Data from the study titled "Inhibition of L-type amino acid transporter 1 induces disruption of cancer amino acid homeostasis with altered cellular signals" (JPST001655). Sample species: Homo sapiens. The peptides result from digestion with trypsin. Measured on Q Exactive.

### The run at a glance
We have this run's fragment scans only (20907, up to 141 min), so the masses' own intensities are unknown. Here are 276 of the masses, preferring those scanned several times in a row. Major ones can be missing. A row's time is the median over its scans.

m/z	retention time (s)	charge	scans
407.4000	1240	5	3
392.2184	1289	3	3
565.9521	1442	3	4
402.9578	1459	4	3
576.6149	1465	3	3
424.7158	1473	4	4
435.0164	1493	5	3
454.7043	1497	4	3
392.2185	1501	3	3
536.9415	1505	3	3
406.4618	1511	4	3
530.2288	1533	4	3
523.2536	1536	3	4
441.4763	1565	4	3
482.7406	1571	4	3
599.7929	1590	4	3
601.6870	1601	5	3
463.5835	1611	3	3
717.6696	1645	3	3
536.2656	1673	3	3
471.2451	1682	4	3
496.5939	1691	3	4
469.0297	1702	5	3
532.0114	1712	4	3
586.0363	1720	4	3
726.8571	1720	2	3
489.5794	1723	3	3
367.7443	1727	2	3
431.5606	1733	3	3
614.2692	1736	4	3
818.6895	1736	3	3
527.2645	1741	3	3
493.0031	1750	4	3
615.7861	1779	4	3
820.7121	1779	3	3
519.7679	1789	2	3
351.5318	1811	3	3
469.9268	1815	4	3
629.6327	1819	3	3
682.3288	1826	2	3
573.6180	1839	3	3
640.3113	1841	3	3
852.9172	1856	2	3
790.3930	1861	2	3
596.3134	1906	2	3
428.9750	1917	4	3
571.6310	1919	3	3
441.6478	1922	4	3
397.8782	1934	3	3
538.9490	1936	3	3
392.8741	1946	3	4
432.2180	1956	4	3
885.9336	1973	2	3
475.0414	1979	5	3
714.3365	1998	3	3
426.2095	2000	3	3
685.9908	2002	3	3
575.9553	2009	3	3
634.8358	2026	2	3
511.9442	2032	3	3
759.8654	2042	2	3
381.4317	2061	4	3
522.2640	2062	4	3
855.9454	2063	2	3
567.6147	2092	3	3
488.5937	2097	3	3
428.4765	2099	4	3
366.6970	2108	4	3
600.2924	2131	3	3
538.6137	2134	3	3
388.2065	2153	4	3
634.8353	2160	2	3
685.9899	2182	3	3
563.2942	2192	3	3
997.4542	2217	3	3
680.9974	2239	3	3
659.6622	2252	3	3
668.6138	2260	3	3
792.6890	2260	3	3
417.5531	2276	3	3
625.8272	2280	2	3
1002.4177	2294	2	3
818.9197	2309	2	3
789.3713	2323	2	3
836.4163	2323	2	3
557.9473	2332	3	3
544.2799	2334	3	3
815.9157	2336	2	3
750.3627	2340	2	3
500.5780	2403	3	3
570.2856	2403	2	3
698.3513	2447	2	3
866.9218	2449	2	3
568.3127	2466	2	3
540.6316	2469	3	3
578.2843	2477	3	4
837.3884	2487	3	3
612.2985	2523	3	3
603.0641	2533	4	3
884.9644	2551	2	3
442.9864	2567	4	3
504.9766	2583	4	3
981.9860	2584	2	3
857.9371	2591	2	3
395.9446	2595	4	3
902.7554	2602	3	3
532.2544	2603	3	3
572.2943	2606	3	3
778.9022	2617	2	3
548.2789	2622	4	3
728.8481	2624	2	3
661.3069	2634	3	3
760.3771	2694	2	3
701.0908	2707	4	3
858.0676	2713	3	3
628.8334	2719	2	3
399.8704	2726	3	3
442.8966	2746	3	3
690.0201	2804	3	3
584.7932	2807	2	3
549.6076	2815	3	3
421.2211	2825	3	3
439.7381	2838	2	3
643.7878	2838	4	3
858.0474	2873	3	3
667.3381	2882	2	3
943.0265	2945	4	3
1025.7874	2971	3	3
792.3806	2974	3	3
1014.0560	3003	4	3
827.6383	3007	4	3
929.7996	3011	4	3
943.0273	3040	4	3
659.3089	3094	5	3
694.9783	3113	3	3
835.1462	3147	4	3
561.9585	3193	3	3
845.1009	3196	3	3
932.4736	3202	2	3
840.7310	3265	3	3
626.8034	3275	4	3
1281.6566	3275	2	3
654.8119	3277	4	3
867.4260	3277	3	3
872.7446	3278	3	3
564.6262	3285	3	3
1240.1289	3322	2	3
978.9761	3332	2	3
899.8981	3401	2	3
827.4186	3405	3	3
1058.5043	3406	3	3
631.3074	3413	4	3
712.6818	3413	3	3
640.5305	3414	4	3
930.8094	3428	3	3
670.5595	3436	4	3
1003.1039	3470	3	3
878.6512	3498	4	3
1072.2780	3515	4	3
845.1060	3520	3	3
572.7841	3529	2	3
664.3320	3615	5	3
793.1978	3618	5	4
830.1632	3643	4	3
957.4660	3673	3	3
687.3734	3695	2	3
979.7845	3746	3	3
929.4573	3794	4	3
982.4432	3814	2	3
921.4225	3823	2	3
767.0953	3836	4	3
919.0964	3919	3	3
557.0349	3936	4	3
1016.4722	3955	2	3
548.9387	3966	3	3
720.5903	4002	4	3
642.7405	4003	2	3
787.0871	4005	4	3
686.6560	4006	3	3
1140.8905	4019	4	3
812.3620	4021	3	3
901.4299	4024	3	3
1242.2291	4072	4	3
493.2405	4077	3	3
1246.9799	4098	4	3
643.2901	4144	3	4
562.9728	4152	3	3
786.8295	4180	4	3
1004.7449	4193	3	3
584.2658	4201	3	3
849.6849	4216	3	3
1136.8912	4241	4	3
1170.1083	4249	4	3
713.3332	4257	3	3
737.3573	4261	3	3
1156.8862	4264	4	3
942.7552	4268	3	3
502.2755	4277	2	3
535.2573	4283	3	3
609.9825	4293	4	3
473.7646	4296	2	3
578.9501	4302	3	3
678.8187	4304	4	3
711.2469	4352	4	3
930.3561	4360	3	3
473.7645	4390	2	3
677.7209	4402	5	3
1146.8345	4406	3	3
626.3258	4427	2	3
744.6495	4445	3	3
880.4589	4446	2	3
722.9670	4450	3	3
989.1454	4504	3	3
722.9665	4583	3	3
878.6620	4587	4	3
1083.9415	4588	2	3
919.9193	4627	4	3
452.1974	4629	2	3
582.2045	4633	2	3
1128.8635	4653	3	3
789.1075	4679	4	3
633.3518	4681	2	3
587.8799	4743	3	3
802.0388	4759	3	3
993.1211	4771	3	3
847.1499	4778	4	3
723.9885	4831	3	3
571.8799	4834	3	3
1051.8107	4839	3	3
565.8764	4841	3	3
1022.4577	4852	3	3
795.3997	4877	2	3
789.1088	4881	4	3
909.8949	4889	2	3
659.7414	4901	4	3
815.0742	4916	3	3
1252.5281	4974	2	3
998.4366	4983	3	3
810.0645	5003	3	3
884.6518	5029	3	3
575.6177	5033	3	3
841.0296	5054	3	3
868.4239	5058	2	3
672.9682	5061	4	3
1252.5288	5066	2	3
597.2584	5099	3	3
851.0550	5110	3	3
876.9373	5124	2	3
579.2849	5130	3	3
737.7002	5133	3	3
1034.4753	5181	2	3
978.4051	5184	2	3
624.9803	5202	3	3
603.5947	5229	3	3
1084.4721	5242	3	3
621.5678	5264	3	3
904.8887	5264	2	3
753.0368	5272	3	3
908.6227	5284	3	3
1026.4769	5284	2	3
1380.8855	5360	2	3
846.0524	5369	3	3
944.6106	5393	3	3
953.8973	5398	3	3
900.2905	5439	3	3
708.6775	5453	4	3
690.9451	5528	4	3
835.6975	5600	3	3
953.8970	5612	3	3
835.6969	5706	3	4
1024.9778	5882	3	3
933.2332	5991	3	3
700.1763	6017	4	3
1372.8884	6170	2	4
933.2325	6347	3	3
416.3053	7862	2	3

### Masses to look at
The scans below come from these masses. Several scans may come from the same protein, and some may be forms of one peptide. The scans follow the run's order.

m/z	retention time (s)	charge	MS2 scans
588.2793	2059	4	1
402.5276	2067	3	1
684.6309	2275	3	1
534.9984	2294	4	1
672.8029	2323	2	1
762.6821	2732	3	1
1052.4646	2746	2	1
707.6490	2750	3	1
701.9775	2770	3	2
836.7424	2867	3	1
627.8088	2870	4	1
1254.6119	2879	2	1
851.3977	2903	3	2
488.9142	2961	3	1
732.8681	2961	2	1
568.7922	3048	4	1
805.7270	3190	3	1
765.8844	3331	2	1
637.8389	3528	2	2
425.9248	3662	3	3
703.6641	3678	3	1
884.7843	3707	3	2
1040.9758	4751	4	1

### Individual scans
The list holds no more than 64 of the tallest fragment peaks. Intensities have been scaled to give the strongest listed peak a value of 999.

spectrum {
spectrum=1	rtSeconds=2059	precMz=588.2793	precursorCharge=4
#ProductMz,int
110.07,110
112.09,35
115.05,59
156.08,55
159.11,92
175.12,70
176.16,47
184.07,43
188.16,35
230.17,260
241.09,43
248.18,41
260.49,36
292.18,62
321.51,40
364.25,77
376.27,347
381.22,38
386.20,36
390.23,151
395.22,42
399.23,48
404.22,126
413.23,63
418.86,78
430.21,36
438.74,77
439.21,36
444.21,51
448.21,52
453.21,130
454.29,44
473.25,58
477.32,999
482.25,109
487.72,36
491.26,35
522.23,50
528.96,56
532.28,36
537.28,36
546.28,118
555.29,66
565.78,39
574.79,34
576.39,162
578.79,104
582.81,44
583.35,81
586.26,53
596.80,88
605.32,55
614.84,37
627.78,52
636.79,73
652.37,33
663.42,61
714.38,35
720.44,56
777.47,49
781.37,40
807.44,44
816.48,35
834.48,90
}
Peptide matches:
1) (tmt)-GRAS(ph)SHSSQT(ph)QGGGSVTK(tmt) [70%]
2) (tmt)-GRAS(ph)SHS(ph)SQTQGGGSVTK(tmt) [20%]
These differ only in where the modification sits.
Source protein: Prelamin-A/C (LMNA, P02545)
Assigned peaks under the best match: 110.07 -> imm(H); 112.09 -> imm(R-NH3); 115.05 -> int(GG); 230.17 -> intact tag; 292.18 -> b4-H3PO4(2+); 376.27 -> y1; 404.22 -> b6-H3PO4(2+); 444.21 -> b6-H2O(2+); 453.21 -> b6(2+); 477.32 -> y2; 487.72 -> b7-H2O(2+); 491.26 -> b8-H3PO4(2+); 555.29 -> b9-H3PO4(2+); 576.39 -> y3; 583.35 -> b4-H3PO4; 663.42 -> y4; 720.44 -> y5; 777.47 -> y6; 807.44 -> b6-H3PO4; 816.48 -> y7-H2O; 834.48 -> y7

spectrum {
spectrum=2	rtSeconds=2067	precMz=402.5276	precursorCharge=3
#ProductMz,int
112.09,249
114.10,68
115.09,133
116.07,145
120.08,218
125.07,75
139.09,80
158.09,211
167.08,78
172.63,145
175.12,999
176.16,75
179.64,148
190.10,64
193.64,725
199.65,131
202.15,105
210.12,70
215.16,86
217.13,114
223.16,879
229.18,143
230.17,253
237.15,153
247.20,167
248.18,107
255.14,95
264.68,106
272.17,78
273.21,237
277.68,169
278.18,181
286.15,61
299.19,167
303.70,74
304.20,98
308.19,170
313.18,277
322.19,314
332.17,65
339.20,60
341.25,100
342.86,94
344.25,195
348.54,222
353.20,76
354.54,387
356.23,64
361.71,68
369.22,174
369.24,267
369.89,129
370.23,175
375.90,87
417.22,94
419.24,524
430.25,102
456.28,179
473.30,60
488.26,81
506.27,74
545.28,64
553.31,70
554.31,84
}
Peptide matches:
1) (tmt)-RSM(ox)S(ph)PFR [98%]
Source protein: Membrane-associated tyrosine- and threonine-specific cdc2-inhibitory kinase (PKMYT1, Q99640)
Assigned peaks: 112.09 -> imm(R-NH3); 120.08 -> imm(F); 158.09 -> y1-NH3; 175.12 -> y1; 193.64 -> b1(2+); 210.12 -> y3(2+); 230.17 -> intact tag; 237.15 -> b2(2+); 322.19 -> y2; 419.24 -> y3; 456.28 -> b2-NH3; 473.30 -> b2; 488.26 -> y4-H3PO4

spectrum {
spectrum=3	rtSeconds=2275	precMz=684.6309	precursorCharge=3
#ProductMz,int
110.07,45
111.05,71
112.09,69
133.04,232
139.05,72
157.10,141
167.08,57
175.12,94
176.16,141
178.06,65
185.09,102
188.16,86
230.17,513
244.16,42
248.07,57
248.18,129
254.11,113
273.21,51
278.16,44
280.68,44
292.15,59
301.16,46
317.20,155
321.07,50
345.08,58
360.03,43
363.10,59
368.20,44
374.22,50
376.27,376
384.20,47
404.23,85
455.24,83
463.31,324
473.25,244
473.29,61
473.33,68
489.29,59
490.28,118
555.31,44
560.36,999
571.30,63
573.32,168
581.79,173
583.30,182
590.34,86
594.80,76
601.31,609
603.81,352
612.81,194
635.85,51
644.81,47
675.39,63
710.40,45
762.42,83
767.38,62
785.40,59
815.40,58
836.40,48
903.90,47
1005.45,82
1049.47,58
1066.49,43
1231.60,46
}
Peptide matches:
1) (tmt)-SSS(ph)QPSSC(cam)C(cam)SDPSK(tmt) [95%]
Source protein: Sequestosome-1 (SQSTM1, Q13501)
Assigned peaks: 133.04 -> imm(C(cam)); 230.17 -> intact tag; 280.68 -> y3(2+); 317.20 -> b1; 345.08 -> int(C(cam)SD-H2O); 363.10 -> int(C(cam)SD); 376.27 -> y1; 404.23 -> b2; 463.31 -> y2; 473.25 -> b3-H3PO4; 560.36 -> y3; 601.31 -> b4-H3PO4; 675.39 -> y4; 762.42 -> y5; 785.40 -> b6-H3PO4

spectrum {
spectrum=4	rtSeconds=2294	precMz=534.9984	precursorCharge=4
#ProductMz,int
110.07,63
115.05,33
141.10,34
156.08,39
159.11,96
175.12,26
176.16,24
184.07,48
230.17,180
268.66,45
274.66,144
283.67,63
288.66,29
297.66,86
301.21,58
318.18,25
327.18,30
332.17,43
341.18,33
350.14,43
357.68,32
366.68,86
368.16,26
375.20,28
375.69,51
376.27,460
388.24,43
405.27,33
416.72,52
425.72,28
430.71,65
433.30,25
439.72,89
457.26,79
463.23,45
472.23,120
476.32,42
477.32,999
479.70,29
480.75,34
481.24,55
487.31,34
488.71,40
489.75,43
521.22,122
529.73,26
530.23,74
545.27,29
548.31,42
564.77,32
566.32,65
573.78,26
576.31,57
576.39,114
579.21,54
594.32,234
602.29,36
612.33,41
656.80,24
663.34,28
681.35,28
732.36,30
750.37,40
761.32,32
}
Peptide matches:
1) (tmt)-ASS(ph)HSS(ph)QTQGGGSVTK(tmt) [60%]
2) (tmt)-ASSHS(ph)S(ph)QTQGGGSVTK(tmt) [20%]
3) (tmt)-ASS(ph)HSSQT(ph)QGGGSVTK(tmt) [5%]
4) something else [15%]
These differ only in where the modification sits.
Source protein: Prelamin-A/C (LMNA, P02545)
Assigned peaks under the best match: 110.07 -> imm(H); 115.05 -> int(GG); 230.17 -> intact tag; 297.66 -> b4-H3PO4(2+); 301.21 -> b1; 341.18 -> b5-H3PO4(2+); 376.27 -> y1; 388.24 -> b2; 457.26 -> b3-H3PO4; 477.32 -> y2; 488.71 -> b7-H3PO4(2+); 576.39 -> y3; 579.21 -> b8-H2O(2+); 594.32 -> b4-H3PO4; 681.35 -> b5-H3PO4; 761.32 -> b5-H2O

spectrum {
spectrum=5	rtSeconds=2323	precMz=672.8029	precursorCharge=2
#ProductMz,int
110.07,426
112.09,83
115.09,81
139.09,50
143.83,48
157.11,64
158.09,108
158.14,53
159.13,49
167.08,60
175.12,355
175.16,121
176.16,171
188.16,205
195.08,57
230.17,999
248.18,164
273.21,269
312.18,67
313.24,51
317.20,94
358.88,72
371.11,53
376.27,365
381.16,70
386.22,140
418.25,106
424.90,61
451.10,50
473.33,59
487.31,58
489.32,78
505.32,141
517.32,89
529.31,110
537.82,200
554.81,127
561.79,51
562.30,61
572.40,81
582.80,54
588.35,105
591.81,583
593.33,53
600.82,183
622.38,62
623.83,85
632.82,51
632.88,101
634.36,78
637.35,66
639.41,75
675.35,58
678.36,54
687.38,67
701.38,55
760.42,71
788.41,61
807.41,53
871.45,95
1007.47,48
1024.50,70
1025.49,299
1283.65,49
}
Peptide matches:
1) (tmt)-STVAS(ph)MM(ox)HR [85%]
2) (tmt)-STVAS(ph)M(ox)MHR [10%]
These differ only in where the modification sits.
Source protein: Isoform Delta 12 of Calcium/calmodulin-dependent protein kinase type II subunit delta (CAMK2D, Q13557-12) (or a close relative)
Assigned peaks under the best match: 110.07 -> imm(H); 112.09 -> imm(R-NH3); 157.11 -> y1-H2O; 158.09 -> y1-NH3; 175.12 -> y1; 230.17 -> intact tag; 312.18 -> y2; 317.20 -> b1; 418.25 -> b2; 489.32 -> a3; 517.32 -> b3; 588.35 -> b4; 788.41 -> b6-H3PO4

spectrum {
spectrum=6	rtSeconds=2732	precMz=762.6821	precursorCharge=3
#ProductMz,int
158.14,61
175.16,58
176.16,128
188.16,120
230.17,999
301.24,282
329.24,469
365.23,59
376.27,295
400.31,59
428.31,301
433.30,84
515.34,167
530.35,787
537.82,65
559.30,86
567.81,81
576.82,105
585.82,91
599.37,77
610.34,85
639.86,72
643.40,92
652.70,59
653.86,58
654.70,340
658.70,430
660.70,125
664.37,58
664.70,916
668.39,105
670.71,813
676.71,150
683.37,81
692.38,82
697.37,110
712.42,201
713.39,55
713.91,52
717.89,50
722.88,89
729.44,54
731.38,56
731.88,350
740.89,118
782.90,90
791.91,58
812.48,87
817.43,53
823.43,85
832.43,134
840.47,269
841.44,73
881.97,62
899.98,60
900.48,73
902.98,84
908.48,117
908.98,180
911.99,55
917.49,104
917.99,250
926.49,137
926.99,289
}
Peptide matches:
1) (tmt)-VVSQS(ph)QPGSRSS(ph)S(ph)PGK(tmt) [20%]
2) (tmt)-VVSQS(ph)QPGSRS(ph)SS(ph)PGK(tmt) [15%]
3) (tmt)-VVSQS(ph)QPGS(ph)RSSS(ph)PGK(tmt) [15%]
4) (tmt)-VVSQSQPGSRS(ph)S(ph)S(ph)PGK(tmt) [10%]
5) something else [40%]
These differ only in where the modification sits.
Source protein: Isoform 4 of CLIP-associating protein 1 (CLASP1, Q7Z460-4), if the peptide is right
Assigned peaks under the best match: 230.17 -> intact tag; 301.24 -> a1; 329.24 -> b1; 376.27 -> y1; 400.31 -> a2; 428.31 -> b2; 433.30 -> y2; 515.34 -> b3; 530.35 -> y3; 599.37 -> y4-H3PO4; 643.40 -> b4; 712.42 -> b5-H3PO4; 840.47 -> b6-H3PO4

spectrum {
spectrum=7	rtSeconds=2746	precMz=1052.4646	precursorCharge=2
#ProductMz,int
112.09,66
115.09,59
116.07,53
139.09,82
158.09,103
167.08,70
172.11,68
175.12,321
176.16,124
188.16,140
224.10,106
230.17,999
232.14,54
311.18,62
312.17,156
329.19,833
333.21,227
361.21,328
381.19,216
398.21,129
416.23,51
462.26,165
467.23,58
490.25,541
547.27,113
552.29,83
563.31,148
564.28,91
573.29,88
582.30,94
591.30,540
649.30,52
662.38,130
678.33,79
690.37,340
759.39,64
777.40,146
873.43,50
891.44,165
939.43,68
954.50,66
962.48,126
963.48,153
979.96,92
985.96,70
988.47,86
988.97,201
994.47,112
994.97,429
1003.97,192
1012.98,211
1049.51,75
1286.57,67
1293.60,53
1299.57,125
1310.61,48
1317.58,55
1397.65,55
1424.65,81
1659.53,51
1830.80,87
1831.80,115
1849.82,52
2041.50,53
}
Peptide matches:
1) (tmt)-METVSNASSSSNPSS(ph)PGR [80%]
2) (tmt)-METVSNASSSSNPS(ph)SPGR [15%]
These differ only in where the modification sits.
Source protein: Sister chromatid cohesion protein PDS5 homolog B (PDS5B, Q9NTI5)
Assigned peaks under the best match: 112.09 -> imm(R-NH3); 158.09 -> y1-NH3; 175.12 -> y1; 230.17 -> intact tag; 232.14 -> y2; 311.18 -> y3-H2O; 312.17 -> y3-NH3; 329.19 -> y3; 333.21 -> a1; 361.21 -> b1; 398.21 -> y4-H3PO4; 462.26 -> a2; 490.25 -> b2; 563.31 -> a3; 573.29 -> b3-H2O; 582.30 -> y6-H3PO4; 591.30 -> b3; 662.38 -> a4; 690.37 -> b4; 759.39 -> b5-H2O; 777.40 -> b5; 873.43 -> b6-H2O; 891.44 -> b6; 962.48 -> b7; 963.48 -> b7 iso1; 1049.51 -> b8; 1310.61 -> b11; 1424.65 -> b12

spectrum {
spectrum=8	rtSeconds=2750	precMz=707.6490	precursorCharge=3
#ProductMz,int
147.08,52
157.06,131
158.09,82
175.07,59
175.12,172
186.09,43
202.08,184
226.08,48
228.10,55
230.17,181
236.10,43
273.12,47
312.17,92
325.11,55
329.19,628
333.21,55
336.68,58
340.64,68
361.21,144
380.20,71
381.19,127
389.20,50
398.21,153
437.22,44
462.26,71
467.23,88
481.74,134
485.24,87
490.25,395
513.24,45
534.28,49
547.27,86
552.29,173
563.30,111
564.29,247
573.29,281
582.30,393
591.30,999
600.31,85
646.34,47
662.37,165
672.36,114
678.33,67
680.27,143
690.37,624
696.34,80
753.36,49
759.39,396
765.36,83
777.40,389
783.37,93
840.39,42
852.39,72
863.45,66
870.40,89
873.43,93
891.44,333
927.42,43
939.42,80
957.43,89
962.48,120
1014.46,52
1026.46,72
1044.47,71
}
Peptide matches:
1) (tmt)-M(ox)ETVSNASSSSNPSS(ph)PGR as its M+1 isotope [50%]
2) something else [50%]
Source protein: Sister chromatid cohesion protein PDS5 homolog B (PDS5B, Q9NTI5), if the peptide is right
Assigned peaks: 158.09 -> y1-NH3; 175.12 -> y1; 230.17 -> intact tag; 273.12 -> int(SNA); 312.17 -> y3-NH3; 329.19 -> y3; 340.64 -> y6(2+); 398.21 -> y4-H3PO4; 485.24 -> y5-H3PO4; 582.30 -> y6-H3PO4; 680.27 -> y6; 696.34 -> y7-H3PO4; 783.37 -> y8-H3PO4; 870.40 -> y9-H3PO4; 957.43 -> y10-H3PO4; 1044.47 -> y11-H3PO4

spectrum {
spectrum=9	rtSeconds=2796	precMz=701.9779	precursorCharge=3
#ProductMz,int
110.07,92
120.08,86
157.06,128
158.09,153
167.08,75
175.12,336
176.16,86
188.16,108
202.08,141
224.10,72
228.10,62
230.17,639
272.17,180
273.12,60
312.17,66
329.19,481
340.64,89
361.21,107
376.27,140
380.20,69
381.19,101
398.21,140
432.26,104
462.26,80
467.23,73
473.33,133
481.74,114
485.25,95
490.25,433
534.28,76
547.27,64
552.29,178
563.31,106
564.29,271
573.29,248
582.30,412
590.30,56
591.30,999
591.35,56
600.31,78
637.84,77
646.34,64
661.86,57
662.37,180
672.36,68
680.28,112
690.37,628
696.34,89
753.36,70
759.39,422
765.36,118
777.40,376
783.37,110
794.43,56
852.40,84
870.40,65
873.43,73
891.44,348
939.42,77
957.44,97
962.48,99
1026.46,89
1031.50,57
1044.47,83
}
Peptide matches:
1) (tmt)-METVSNASSSSNPSS(ph)PGR [95%]
Source protein: Sister chromatid cohesion protein PDS5 homolog B (PDS5B, Q9NTI5)
Assigned peaks: 158.09 -> y1-NH3; 175.12 -> y1; 202.08 -> int(SN); 230.17 -> intact tag; 273.12 -> int(SNA); 312.17 -> y3-NH3; 329.19 -> y3; 340.64 -> y6(2+); 361.21 -> b1; 398.21 -> y4-H3PO4; 462.26 -> a2; 485.25 -> y5-H3PO4; 490.25 -> b2; 563.31 -> a3; 573.29 -> b3-H2O; 582.30 -> y6-H3PO4; 591.30 -> b3; 662.37 -> a4; 672.36 -> b4-H2O; 680.28 -> y6; 690.37 -> b4; 696.34 -> y7-H3PO4; 759.39 -> b5-H2O; 777.40 -> b5; 783.37 -> y8-H3PO4; 870.40 -> y9-H3PO4; 873.43 -> b6-H2O; 891.44 -> b6; 957.44 -> y10-H3PO4; 962.48 -> b7; 1031.50 -> b8-H2O; 1044.47 -> y11-H3PO4

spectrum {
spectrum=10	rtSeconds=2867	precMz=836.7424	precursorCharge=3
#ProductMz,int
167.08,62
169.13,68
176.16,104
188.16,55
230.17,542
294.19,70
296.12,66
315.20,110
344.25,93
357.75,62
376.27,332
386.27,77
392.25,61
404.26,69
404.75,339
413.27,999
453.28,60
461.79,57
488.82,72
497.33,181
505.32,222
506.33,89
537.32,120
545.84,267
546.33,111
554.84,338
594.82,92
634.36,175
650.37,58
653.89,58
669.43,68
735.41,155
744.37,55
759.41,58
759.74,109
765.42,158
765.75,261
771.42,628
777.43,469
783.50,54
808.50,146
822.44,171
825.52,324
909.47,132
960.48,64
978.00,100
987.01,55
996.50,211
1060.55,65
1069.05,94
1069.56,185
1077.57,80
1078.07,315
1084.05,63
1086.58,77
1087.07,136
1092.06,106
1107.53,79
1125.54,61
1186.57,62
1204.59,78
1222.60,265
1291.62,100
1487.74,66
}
Peptide matches:
1) (tmt)-RSRLT(ph)PVS(ph)PESSSTEEK(tmt) [98%]
Source protein: Sequestosome-1 (SQSTM1, Q13501)
Assigned peaks: 230.17 -> intact tag; 315.20 -> b3(2+); 376.27 -> y1; 386.27 -> b1; 413.27 -> b5-H3PO4(2+); 461.79 -> b6-H3PO4(2+); 505.32 -> y2; 594.82 -> b8-H3PO4(2+); 634.36 -> y3; 735.41 -> y4; 744.37 -> y12-H3PO4(2+); 822.44 -> y5; 825.52 -> b5-H3PO4; 909.47 -> y6; 996.50 -> y7; 1107.53 -> y8-H2O; 1125.54 -> y8; 1204.59 -> y9-H2O; 1222.60 -> y9; 1291.62 -> y10-H3PO4; 1487.74 -> y12-H3PO4

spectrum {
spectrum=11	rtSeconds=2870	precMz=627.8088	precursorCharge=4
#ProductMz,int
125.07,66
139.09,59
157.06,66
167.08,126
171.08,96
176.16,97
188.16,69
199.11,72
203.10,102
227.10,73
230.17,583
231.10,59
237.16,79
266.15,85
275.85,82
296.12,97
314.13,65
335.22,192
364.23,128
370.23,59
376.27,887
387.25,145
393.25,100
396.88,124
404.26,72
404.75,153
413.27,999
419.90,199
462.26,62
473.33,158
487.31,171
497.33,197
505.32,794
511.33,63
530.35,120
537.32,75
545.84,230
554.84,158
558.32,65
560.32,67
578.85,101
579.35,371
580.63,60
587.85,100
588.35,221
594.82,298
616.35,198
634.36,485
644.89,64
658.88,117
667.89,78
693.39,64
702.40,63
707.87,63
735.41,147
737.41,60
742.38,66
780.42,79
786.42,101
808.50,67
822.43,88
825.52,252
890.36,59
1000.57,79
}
The same neutral mass as scan 10, at another charge and at about the same time. Shared peaks include that scan's y1, y2, y3, y4 and y5.
Peptide matches:
1) (tmt)-RSRLT(ph)PVS(ph)PESSSTEEK(tmt) [55%]
2) (tmt)-RSRLT(ph)PVSPES(ph)SSTEEK(tmt) [15%]
3) (tmt)-RSRLT(ph)PVSPESS(ph)STEEK(tmt) [15%]
4) (tmt)-RSRLT(ph)PVSPESSS(ph)TEEK(tmt) [5%]
These differ only in where the modification sits.
Source protein: Sequestosome-1 (SQSTM1, Q13501)
Assigned peaks under the best match: 199.11 -> int(PE-CO); 203.10 -> int(TE-CO); 227.10 -> int(PE); 230.17 -> intact tag; 231.10 -> int(TE); 237.16 -> b2(2+); 296.12 -> int(PES-H2O); 314.13 -> int(PES); 376.27 -> y1; 413.27 -> b5-H3PO4(2+); 462.26 -> b5(2+); 487.31 -> y2-H2O; 505.32 -> y2; 511.33 -> b7-H3PO4(2+); 560.32 -> b7(2+); 594.82 -> b8-H3PO4(2+); 616.35 -> y3-H2O; 634.36 -> y3; 707.87 -> b10-H3PO4(2+); 735.41 -> y4; 822.43 -> y5; 825.52 -> b5-H3PO4

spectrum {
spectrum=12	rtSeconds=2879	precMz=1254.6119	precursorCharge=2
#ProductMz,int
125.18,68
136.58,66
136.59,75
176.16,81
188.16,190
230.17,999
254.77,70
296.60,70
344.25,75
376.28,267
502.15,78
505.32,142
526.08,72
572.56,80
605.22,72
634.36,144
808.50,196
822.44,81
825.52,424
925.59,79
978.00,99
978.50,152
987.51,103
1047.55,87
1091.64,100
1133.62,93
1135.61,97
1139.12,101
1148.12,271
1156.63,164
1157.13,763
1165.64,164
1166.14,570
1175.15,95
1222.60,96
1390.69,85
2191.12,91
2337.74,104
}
Peptide matches:
1) (tmt)-RSRLT(ph)PVS(ph)PESSSTEEK(tmt) [50%]
2) (tmt)-RSRLT(ph)PVSPESS(ph)STEEK(tmt) [15%]
3) (tmt)-RS(ph)RLTPVS(ph)PESSSTEEK(tmt) [5%]
4) (tmt)-RSRLT(ph)PVSPES(ph)SSTEEK(tmt) [5%]
5) something else [25%]
These differ only in where the modification sits.
Source protein: Sequestosome-1 (SQSTM1, Q13501), if the peptide is right
Assigned peaks under the best match: 230.17 -> intact tag; 376.28 -> y1; 505.32 -> y2; 634.36 -> y3; 822.44 -> y5; 825.52 -> b5-H3PO4; 1222.60 -> y9; 1390.69 -> y11-H3PO4

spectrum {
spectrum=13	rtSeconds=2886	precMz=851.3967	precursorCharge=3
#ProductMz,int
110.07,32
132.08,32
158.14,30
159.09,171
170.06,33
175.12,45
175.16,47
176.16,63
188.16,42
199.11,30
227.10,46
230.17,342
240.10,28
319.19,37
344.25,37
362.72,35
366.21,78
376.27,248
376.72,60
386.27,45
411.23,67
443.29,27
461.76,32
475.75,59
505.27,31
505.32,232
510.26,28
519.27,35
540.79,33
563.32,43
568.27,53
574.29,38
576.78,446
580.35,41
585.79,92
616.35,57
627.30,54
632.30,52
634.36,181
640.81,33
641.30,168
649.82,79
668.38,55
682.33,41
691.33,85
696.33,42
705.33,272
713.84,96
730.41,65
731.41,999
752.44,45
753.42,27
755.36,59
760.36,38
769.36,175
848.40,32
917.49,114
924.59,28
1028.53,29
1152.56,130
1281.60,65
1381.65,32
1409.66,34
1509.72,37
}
Peptide matches:
1) (tmt)-RGHTAS(ph)ESDEQQWPEEK(tmt) [98%]
Source protein: Sister chromatid cohesion protein PDS5 homolog B (PDS5B, Q9NTI5)
Assigned peaks: 110.07 -> imm(H); 159.09 -> imm(W); 199.11 -> int(PE-CO); 227.10 -> int(PE); 230.17 -> intact tag; 366.21 -> y4(2+); 376.27 -> y1; 376.72 -> b5(2+); 386.27 -> b1; 411.23 -> b6-H3PO4(2+); 443.29 -> b2; 475.75 -> b7-H3PO4(2+); 505.32 -> y2; 519.27 -> b8-H3PO4(2+); 563.32 -> b3-NH3; 576.78 -> b9-H3PO4(2+); 580.35 -> b3; 616.35 -> y3-H2O; 634.36 -> y3; 641.30 -> b10-H3PO4(2+); 705.33 -> b11-H3PO4(2+); 731.41 -> y4; 752.44 -> b5; 769.36 -> b12-H3PO4(2+); 917.49 -> y5; 1028.53 -> y6-NH3; 1152.56 -> b9-H3PO4; 1281.60 -> b10-H3PO4; 1409.66 -> b11-H3PO4

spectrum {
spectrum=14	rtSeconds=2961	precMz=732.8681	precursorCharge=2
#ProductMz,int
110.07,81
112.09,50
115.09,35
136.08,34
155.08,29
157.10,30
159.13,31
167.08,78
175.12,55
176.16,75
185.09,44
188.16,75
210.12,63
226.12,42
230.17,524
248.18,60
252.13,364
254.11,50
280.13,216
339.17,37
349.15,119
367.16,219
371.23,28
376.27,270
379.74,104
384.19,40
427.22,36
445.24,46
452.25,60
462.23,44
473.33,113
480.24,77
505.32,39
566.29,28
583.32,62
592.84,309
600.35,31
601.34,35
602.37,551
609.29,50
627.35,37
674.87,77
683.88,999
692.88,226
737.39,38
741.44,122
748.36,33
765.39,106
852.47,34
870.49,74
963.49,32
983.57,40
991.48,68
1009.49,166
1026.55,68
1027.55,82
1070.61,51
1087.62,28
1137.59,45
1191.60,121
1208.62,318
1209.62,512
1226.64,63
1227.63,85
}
Peptide matches:
1) (ac)-AS(ph)PSLERPEK(tmt) [99%]
Source protein: KRR1 small subunit processome component homolog (KRR1, Q13601)
Assigned peaks: 112.09 -> imm(R-NH3); 157.10 -> int(PS-CO); 167.08 -> int(PS-H2O); 185.09 -> int(PS); 230.17 -> intact tag; 280.13 -> b3-H3PO4; 367.16 -> b4-H3PO4; 376.27 -> y1; 427.22 -> int(PSLE); 480.24 -> b5-H3PO4; 505.32 -> y2; 583.32 -> int(PSLER); 592.84 -> y8(2+); 602.37 -> y3; 609.29 -> b6-H3PO4; 627.35 -> y9-H3PO4(2+); 683.88 -> precursor-H3PO4(2+); 741.44 -> y4-NH3; 765.39 -> b7-H3PO4; 870.49 -> y5-NH3; 983.57 -> y6-NH3; 991.48 -> b9-H3PO4; 1070.61 -> y7-NH3; 1087.62 -> y7

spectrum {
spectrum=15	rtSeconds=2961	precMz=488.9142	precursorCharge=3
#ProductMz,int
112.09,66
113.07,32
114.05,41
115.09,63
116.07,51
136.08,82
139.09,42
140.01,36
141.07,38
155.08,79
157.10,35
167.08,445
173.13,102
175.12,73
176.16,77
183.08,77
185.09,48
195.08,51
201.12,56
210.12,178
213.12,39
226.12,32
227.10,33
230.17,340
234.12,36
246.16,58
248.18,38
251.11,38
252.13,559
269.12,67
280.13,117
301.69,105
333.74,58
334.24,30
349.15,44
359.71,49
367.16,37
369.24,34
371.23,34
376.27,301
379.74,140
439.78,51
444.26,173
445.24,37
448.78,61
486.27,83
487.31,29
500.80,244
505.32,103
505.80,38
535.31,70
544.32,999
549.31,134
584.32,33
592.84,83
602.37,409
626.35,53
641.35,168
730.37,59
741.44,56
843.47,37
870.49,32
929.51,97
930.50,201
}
The same neutral mass as scan 14, in a different charge state and at about the same time. Recurring here: scan 14's y1, y2, y3 and y8(2+).
Peptide matches:
1) (ac)-AS(ph)PSLERPEK(tmt) [99%]
Source protein: KRR1 small subunit processome component homolog (KRR1, Q13601)
Assigned peaks: 112.09 -> imm(R-NH3); 114.05 -> b1; 157.10 -> int(PS-CO); 167.08 -> int(PS-H2O); 173.13 -> int(SL-CO); 183.08 -> b2-H3PO4; 185.09 -> int(PS); 201.12 -> int(SL); 227.10 -> int(PE); 230.17 -> intact tag; 280.13 -> b3-H3PO4; 301.69 -> y3(2+); 367.16 -> b4-H3PO4; 371.23 -> y4-NH3(2+); 376.27 -> y1; 379.74 -> y4(2+); 444.26 -> y5(2+); 486.27 -> int(SLER); 487.31 -> y2-H2O; 500.80 -> y6(2+); 505.32 -> y2; 535.31 -> y7-H2O(2+); 544.32 -> y7(2+); 592.84 -> y8(2+); 602.37 -> y3; 741.44 -> y4-NH3; 870.49 -> y5-NH3

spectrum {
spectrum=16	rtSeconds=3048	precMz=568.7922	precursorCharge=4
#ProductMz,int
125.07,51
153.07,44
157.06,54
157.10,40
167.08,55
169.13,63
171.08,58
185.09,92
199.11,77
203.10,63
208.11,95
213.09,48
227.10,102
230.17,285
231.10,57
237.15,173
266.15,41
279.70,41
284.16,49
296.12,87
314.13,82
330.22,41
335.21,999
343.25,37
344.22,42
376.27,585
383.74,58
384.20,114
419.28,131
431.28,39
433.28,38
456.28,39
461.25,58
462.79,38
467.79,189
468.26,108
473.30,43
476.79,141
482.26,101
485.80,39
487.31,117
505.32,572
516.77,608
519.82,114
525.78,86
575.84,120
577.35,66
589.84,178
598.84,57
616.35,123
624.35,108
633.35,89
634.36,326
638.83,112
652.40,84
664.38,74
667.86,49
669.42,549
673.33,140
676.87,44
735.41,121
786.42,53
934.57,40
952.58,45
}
Against scan 10, the neutral mass is about 236.07 Da lighter. The peaks in common include scan 10's y1, y2, y3 and y4.
Peptide matches:
1) (tmt)-SRLT(ph)PVSPESSSTEEK(tmt) [99%]
Source protein: Sequestosome-1 (SQSTM1, Q13501)
Assigned peaks: 157.10 -> int(SP-CO); 167.08 -> int(SP-H2O); 185.09 -> int(SP); 199.11 -> int(PE-CO); 203.10 -> int(TE-CO); 213.09 -> int(TE-H2O); 227.10 -> int(PE); 230.17 -> intact tag; 231.10 -> int(TE); 237.15 -> b2(2+); 266.15 -> int(PVS-H2O); 284.16 -> int(PVS); 296.12 -> int(SPE-H2O); 314.13 -> int(SPE); 335.21 -> b4-H3PO4(2+); 376.27 -> y1; 383.74 -> b5-H3PO4(2+); 384.20 -> b4(2+); 433.28 -> b6-H3PO4(2+); 456.28 -> b2-NH3; 473.30 -> b2; 476.79 -> b7-H3PO4(2+); 482.26 -> b6(2+); 487.31 -> y2-H2O; 505.32 -> y2; 516.77 -> b7-H2O(2+); 525.78 -> b7(2+); 589.84 -> b9-H3PO4(2+); 616.35 -> y3-H2O; 633.35 -> b10-H3PO4(2+); 634.36 -> y3; 638.83 -> b9(2+); 669.42 -> b4-H3PO4; 676.87 -> b11-H3PO4(2+); 735.41 -> y4; 952.58 -> b7-H3PO4

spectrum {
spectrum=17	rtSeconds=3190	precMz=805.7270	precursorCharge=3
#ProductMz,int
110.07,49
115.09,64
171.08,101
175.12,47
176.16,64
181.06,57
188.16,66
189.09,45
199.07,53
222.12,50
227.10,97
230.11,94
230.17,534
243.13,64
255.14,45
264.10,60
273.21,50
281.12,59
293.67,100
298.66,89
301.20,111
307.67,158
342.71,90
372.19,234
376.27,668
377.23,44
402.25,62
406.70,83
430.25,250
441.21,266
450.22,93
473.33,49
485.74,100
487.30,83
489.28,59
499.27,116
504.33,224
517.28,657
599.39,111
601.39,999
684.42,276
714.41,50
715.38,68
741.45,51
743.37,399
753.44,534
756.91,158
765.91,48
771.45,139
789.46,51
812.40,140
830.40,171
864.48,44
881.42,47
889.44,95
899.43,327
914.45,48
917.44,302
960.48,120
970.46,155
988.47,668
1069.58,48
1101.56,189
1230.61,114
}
Peptide matches:
1) (tmt)-AESPESSAIESTQST(ph)PQK(tmt) [90%]
Source protein: Sister chromatid cohesion protein PDS5 homolog B (PDS5B, Q9NTI5)
Assigned peaks: 171.08 -> int(ST-H2O); 189.09 -> int(ST); 227.10 -> int(PE); 230.11 -> int(TQ); 230.17 -> intact tag; 243.13 -> int(IE); 273.21 -> a1; 301.20 -> y3(2+); 342.71 -> y4-H3PO4(2+); 376.27 -> y1; 402.25 -> a2; 430.25 -> b2; 487.30 -> y2-NH3; 489.28 -> a3; 499.27 -> b3-H2O; 504.33 -> y2; 517.28 -> b3; 601.39 -> y3; 684.42 -> y4-H3PO4; 715.38 -> a5; 743.37 -> b5; 771.45 -> y5-H3PO4; 812.40 -> b6-H2O; 830.40 -> b6; 889.44 -> a7; 899.43 -> b7-H2O; 917.44 -> b7; 960.48 -> a8; 970.46 -> b8-H2O; 988.47 -> b8; 1101.56 -> b9; 1230.61 -> b10

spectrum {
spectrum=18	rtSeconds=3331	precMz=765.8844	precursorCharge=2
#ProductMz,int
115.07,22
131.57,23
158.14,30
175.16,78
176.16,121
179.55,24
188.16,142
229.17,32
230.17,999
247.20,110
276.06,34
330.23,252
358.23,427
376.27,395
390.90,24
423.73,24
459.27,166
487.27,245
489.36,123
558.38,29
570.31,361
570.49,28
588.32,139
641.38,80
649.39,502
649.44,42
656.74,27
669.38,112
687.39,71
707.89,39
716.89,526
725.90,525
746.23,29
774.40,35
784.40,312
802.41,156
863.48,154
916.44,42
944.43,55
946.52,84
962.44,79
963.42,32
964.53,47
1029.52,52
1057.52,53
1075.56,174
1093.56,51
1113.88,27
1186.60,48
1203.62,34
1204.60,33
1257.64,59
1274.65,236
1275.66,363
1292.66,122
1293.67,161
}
Peptide matches:
1) (tmt)-QET(ph)VDC(cam)LK(tmt) [99%]
Source protein: Isoform Delta 12 of Calcium/calmodulin-dependent protein kinase type II subunit delta (CAMK2D, Q13557-12) (or a close relative)
Assigned peaks: 230.17 -> intact tag; 276.06 -> int(DC(cam)); 330.23 -> a1; 358.23 -> b1; 376.27 -> y1; 423.73 -> y5-NH3(2+); 459.27 -> a2; 487.27 -> b2; 489.36 -> y2; 570.31 -> b3-H3PO4; 649.39 -> y3; 669.38 -> b4-H3PO4; 716.89 -> precursor-H3PO4(2+); 784.40 -> b5-H3PO4; 863.48 -> y5; 944.43 -> b6-H3PO4; 946.52 -> y6-H3PO4; 1057.52 -> b7-H3PO4; 1075.56 -> y7-H3PO4

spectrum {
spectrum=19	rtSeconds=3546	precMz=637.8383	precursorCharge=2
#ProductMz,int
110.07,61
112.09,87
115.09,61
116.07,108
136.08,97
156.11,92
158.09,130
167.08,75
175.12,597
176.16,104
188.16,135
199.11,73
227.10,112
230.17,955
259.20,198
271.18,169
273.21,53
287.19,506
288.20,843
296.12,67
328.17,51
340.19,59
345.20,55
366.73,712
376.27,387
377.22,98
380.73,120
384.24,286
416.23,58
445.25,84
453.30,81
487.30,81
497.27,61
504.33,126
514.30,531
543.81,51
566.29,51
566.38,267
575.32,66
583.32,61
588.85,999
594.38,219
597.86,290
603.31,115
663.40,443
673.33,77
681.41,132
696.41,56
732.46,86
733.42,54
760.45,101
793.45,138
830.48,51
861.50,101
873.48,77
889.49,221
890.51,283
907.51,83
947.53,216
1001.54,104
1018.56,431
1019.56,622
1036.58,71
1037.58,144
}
Peptide matches:
1) (tmt)-GPPLS(ph)PEIR [99%]
Source protein: Chromosome alignment-maintaining phosphoprotein 1 (CHAMP1, Q96JM3)
Assigned peaks: 112.09 -> imm(R-NH3); 158.09 -> y1-NH3; 175.12 -> y1; 199.11 -> int(PE-CO); 227.10 -> int(PE); 230.17 -> intact tag; 259.20 -> a1; 271.18 -> y2-NH3; 287.19 -> b1; 288.20 -> y2; 340.19 -> int(PEI); 384.24 -> b2; 453.30 -> a3; 497.27 -> y4-NH3; 514.30 -> y4; 566.38 -> a4; 583.32 -> y5-H3PO4; 588.85 -> precursor-H3PO4(2+); 594.38 -> b4; 663.40 -> b5-H3PO4; 696.41 -> y6-H3PO4; 760.45 -> b6-H3PO4; 793.45 -> y7-H3PO4; 889.49 -> b7-H3PO4; 890.51 -> y8-H3PO4

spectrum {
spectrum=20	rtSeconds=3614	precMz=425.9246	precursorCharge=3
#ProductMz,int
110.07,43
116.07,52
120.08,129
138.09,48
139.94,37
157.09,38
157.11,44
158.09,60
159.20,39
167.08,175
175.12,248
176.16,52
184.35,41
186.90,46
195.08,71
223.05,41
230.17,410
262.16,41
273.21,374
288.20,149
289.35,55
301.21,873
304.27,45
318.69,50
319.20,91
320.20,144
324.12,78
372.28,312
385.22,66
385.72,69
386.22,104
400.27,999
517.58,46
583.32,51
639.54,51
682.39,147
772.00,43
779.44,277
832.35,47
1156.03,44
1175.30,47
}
Peptide matches:
1) (tmt)-AVPPVS(-h2o)PELR [80%]
2) (tmt)-AVPPVSPE(-h2o)LR [5%]
3) something else [15%]
These differ only in where the modification sits.
Source protein: Chromosome alignment-maintaining phosphoprotein 1 (CHAMP1, Q96JM3)
Assigned peaks under the best match: 157.11 -> y1-H2O; 158.09 -> y1-NH3; 167.08 -> int(S(-h2o)P); 175.12 -> y1; 230.17 -> intact tag; 273.21 -> a1; 288.20 -> y2; 301.21 -> b1; 372.28 -> a2; 400.27 -> b2; 583.32 -> y5; 682.39 -> y6; 779.44 -> y7

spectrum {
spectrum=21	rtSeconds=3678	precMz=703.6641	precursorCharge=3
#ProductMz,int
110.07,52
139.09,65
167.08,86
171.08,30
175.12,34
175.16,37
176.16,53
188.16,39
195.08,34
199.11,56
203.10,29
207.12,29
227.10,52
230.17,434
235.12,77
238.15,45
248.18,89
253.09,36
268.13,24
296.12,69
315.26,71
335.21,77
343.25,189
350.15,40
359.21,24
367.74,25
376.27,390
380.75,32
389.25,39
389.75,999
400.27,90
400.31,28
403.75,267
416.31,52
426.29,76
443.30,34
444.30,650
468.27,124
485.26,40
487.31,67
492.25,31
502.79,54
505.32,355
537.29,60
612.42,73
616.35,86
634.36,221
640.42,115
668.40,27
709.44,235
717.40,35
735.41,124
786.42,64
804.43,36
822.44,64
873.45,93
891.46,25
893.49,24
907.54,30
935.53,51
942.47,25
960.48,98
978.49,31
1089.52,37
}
Relative to scan 16, the neutral mass is about 163.17 Da lighter. The peaks in common include scan 16's y1, y2, y3 and y4.
Peptide matches:
1) (tmt)-LTPVS(ph)PESS(ph)STEEK(tmt) [60%]
2) (tmt)-LTPVS(ph)PES(ph)SSTEEK(tmt) [35%]
These differ only in where the modification sits.
Source protein: Sequestosome-1 (SQSTM1, Q13501)
Assigned peaks under the best match: 199.11 -> int(TP); 227.10 -> int(PE); 230.17 -> intact tag; 315.26 -> a1; 343.25 -> b1; 376.27 -> y1; 416.31 -> a2; 426.29 -> b2-H2O; 444.30 -> b2; 487.31 -> y2-H2O; 505.32 -> y2; 612.42 -> a4; 616.35 -> y3-H2O; 634.36 -> y3; 640.42 -> b4; 709.44 -> b5-H3PO4; 717.40 -> y4-H2O; 735.41 -> y4; 804.43 -> y5-H2O; 822.44 -> y5; 891.46 -> y6-H3PO4; 935.53 -> b7-H3PO4; 978.49 -> y7-H3PO4

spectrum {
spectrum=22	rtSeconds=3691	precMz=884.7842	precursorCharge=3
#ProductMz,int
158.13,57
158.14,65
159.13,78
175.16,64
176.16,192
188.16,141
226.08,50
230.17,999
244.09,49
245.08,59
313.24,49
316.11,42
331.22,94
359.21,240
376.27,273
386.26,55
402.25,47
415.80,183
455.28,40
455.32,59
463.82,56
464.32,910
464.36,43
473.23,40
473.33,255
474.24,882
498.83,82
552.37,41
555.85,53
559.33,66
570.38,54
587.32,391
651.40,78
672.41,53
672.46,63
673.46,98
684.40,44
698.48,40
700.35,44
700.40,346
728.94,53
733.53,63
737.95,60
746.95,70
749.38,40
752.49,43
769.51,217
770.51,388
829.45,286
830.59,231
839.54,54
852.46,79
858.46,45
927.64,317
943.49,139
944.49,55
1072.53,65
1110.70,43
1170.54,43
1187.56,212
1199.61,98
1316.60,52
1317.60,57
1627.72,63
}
Peptide matches:
1) (tmt)-EDILENEDEQNS(ph)PPK(tmt)K(tmt) [99%]
Source protein: Sister chromatid cohesion protein PDS5 homolog B (PDS5B, Q9NTI5)
Assigned peaks: 226.08 -> int(EN-H2O); 230.17 -> intact tag; 244.09 -> int(EN); 245.08 -> int(ED); 331.22 -> a1; 359.21 -> b1; 376.27 -> y1; 415.80 -> y3(2+); 455.32 -> int(PK(tmt)); 464.32 -> y4(2+); 474.24 -> b2; 498.83 -> y5-H3PO4(2+); 552.37 -> int(PPK(tmt)); 555.85 -> y6-H3PO4(2+); 559.33 -> a3; 587.32 -> b3; 672.41 -> a4; 684.40 -> y8-H3PO4(2+); 700.40 -> b4; 733.53 -> y2; 829.45 -> b5; 830.59 -> y3; 927.64 -> y4; 943.49 -> b6; 1072.53 -> b7; 1110.70 -> y6-H3PO4; 1170.54 -> b8-NH3; 1187.56 -> b8; 1316.60 -> b9; 1317.60 -> b9 iso1; 1627.72 -> b12-H3PO4

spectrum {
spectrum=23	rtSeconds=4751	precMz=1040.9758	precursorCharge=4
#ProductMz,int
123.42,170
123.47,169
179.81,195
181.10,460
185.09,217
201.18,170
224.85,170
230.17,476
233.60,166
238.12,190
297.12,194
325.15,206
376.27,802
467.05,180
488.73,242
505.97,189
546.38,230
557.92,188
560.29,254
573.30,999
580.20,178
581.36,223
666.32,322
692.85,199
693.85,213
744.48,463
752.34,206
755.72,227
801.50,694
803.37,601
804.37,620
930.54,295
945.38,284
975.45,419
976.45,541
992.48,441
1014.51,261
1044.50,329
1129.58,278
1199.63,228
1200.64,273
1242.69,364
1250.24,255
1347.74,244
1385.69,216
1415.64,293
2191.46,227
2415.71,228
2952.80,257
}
Peptide matches:
1) (tmt)-EVDPSTGELQS(ph)LQM(ox)PES(ph)EGPSSLDPSQEGPTGLK(tmt) [10%]
2) (tmt)-EVDPSTGELQS(ph)LQM(ox)PESEGPS(ph)SLDPSQEGPTGLK(tmt) [10%]
3) (tmt)-EVDPSTGELQS(ph)LQM(ox)PESEGPSS(ph)LDPSQEGPTGLK(tmt) [10%]
4) (tmt)-EVDPSTGELQSLQM(ox)PES(ph)EGPS(ph)SLDPSQEGPTGLK(tmt) [5%]
5) something else [65%]
These differ only in where the modification sits.
Source protein: Sequestosome-1 (SQSTM1, Q13501), if the peptide is right
Assigned peaks under the best match: 230.17 -> intact tag; 376.27 -> y1; 546.38 -> y3; 573.30 -> b3; 744.48 -> y5; 801.50 -> y6; 930.54 -> y7; 1044.50 -> b8; 1242.69 -> y10

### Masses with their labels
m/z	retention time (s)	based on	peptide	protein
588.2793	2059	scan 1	(tmt)-GRAS(ph)SHSSQT(ph)QGGGSVTK(tmt) (site uncertain)	LMNA
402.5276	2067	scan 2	(tmt)-RSM(ox)S(ph)PFR	PKMYT1
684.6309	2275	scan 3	(tmt)-SSS(ph)QPSSC(cam)C(cam)SDPSK(tmt)	SQSTM1
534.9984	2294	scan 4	(tmt)-ASS(ph)HSS(ph)QTQGGGSVTK(tmt) (site uncertain)	LMNA
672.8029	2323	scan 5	(tmt)-STVAS(ph)MM(ox)HR (site uncertain)	CAMK2D (or a close relative)
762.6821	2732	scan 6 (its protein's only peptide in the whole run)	(tmt)-VVSQS(ph)QPGSRSS(ph)S(ph)PGK(tmt) (only a guess)	CLASP1, if the peptide is right (rests on one peptide)
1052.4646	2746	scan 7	(tmt)-METVSNASSSSNPSS(ph)PGR (site uncertain)	PDS5B
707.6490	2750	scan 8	(tmt)-M(ox)ETVSNASSSSNPSS(ph)PGR as its M+1 isotope (uncertain)	PDS5B, if the peptide is right
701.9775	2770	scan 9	(tmt)-METVSNASSSSNPSS(ph)PGR	PDS5B
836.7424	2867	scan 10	(tmt)-RSRLT(ph)PVS(ph)PESSSTEEK(tmt)	SQSTM1
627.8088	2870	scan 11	(tmt)-RSRLT(ph)PVS(ph)PESSSTEEK(tmt) (site uncertain)	SQSTM1
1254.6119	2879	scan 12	(tmt)-RSRLT(ph)PVS(ph)PESSSTEEK(tmt) (only a guess)	SQSTM1, if the peptide is right
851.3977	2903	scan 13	(tmt)-RGHTAS(ph)ESDEQQWPEEK(tmt)	PDS5B
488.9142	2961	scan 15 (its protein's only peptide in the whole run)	(ac)-AS(ph)PSLERPEK(tmt)	KRR1 (rests on one peptide)
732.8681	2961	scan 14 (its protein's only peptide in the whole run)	(ac)-AS(ph)PSLERPEK(tmt)	KRR1 (rests on one peptide)
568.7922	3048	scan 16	(tmt)-SRLT(ph)PVSPESSSTEEK(tmt)	SQSTM1
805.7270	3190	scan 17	(tmt)-AESPESSAIESTQST(ph)PQK(tmt)	PDS5B
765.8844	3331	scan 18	(tmt)-QET(ph)VDC(cam)LK(tmt)	CAMK2D (or a close relative)
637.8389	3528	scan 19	(tmt)-GPPLS(ph)PEIR	CHAMP1
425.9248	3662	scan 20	(tmt)-AVPPVS(-h2o)PELR (site uncertain)	CHAMP1
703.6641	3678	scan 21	(tmt)-LTPVS(ph)PESS(ph)STEEK(tmt) (site uncertain)	SQSTM1
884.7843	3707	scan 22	(tmt)-EDILENEDEQNS(ph)PPK(tmt)K(tmt)	PDS5B
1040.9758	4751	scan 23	(tmt)-EVDPSTGELQS(ph)LQM(ox)PES(ph)EGPSSLDPSQEGPTGLK(tmt) (only a guess)	SQSTM1, if the peptide is right

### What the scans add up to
- Scans 1 and 4: 2 peptides of Prelamin-A/C (LMNA, P02545). These scans cover residues 400-417 of its 664 residues.
- Scans 3, 10, 11, 16 and 21: 4 peptides of Sequestosome-1 (SQSTM1, Q13501). These scans cover residues 265-295 of its 440 residues. Scans 12 and 23 may belong here too.
- Scans 5 and 18: 2 peptides of Isoform Delta 12 of Calcium/calmodulin-dependent protein kinase type II subunit delta (CAMK2D, Q13557-12). These scans cover residues 276-292 of its 478 residues. Each could also come from a close relative.
- Scans 7, 9, 13, 17 and 22: 4 peptides of Sister chromatid cohesion protein PDS5 homolog B (PDS5B, Q9NTI5). These scans cover residues 1152-1169, 1252-1268, 1272-1287 and 1356-1373 of its 1447 residues. Scan 8 may belong here too.
- Scans 19 and 20: 2 peptides of Chromosome alignment-maintaining phosphoprotein 1 (CHAMP1, Q96JM3). These scans cover residues 411-420 and 423-431 of its 812 residues.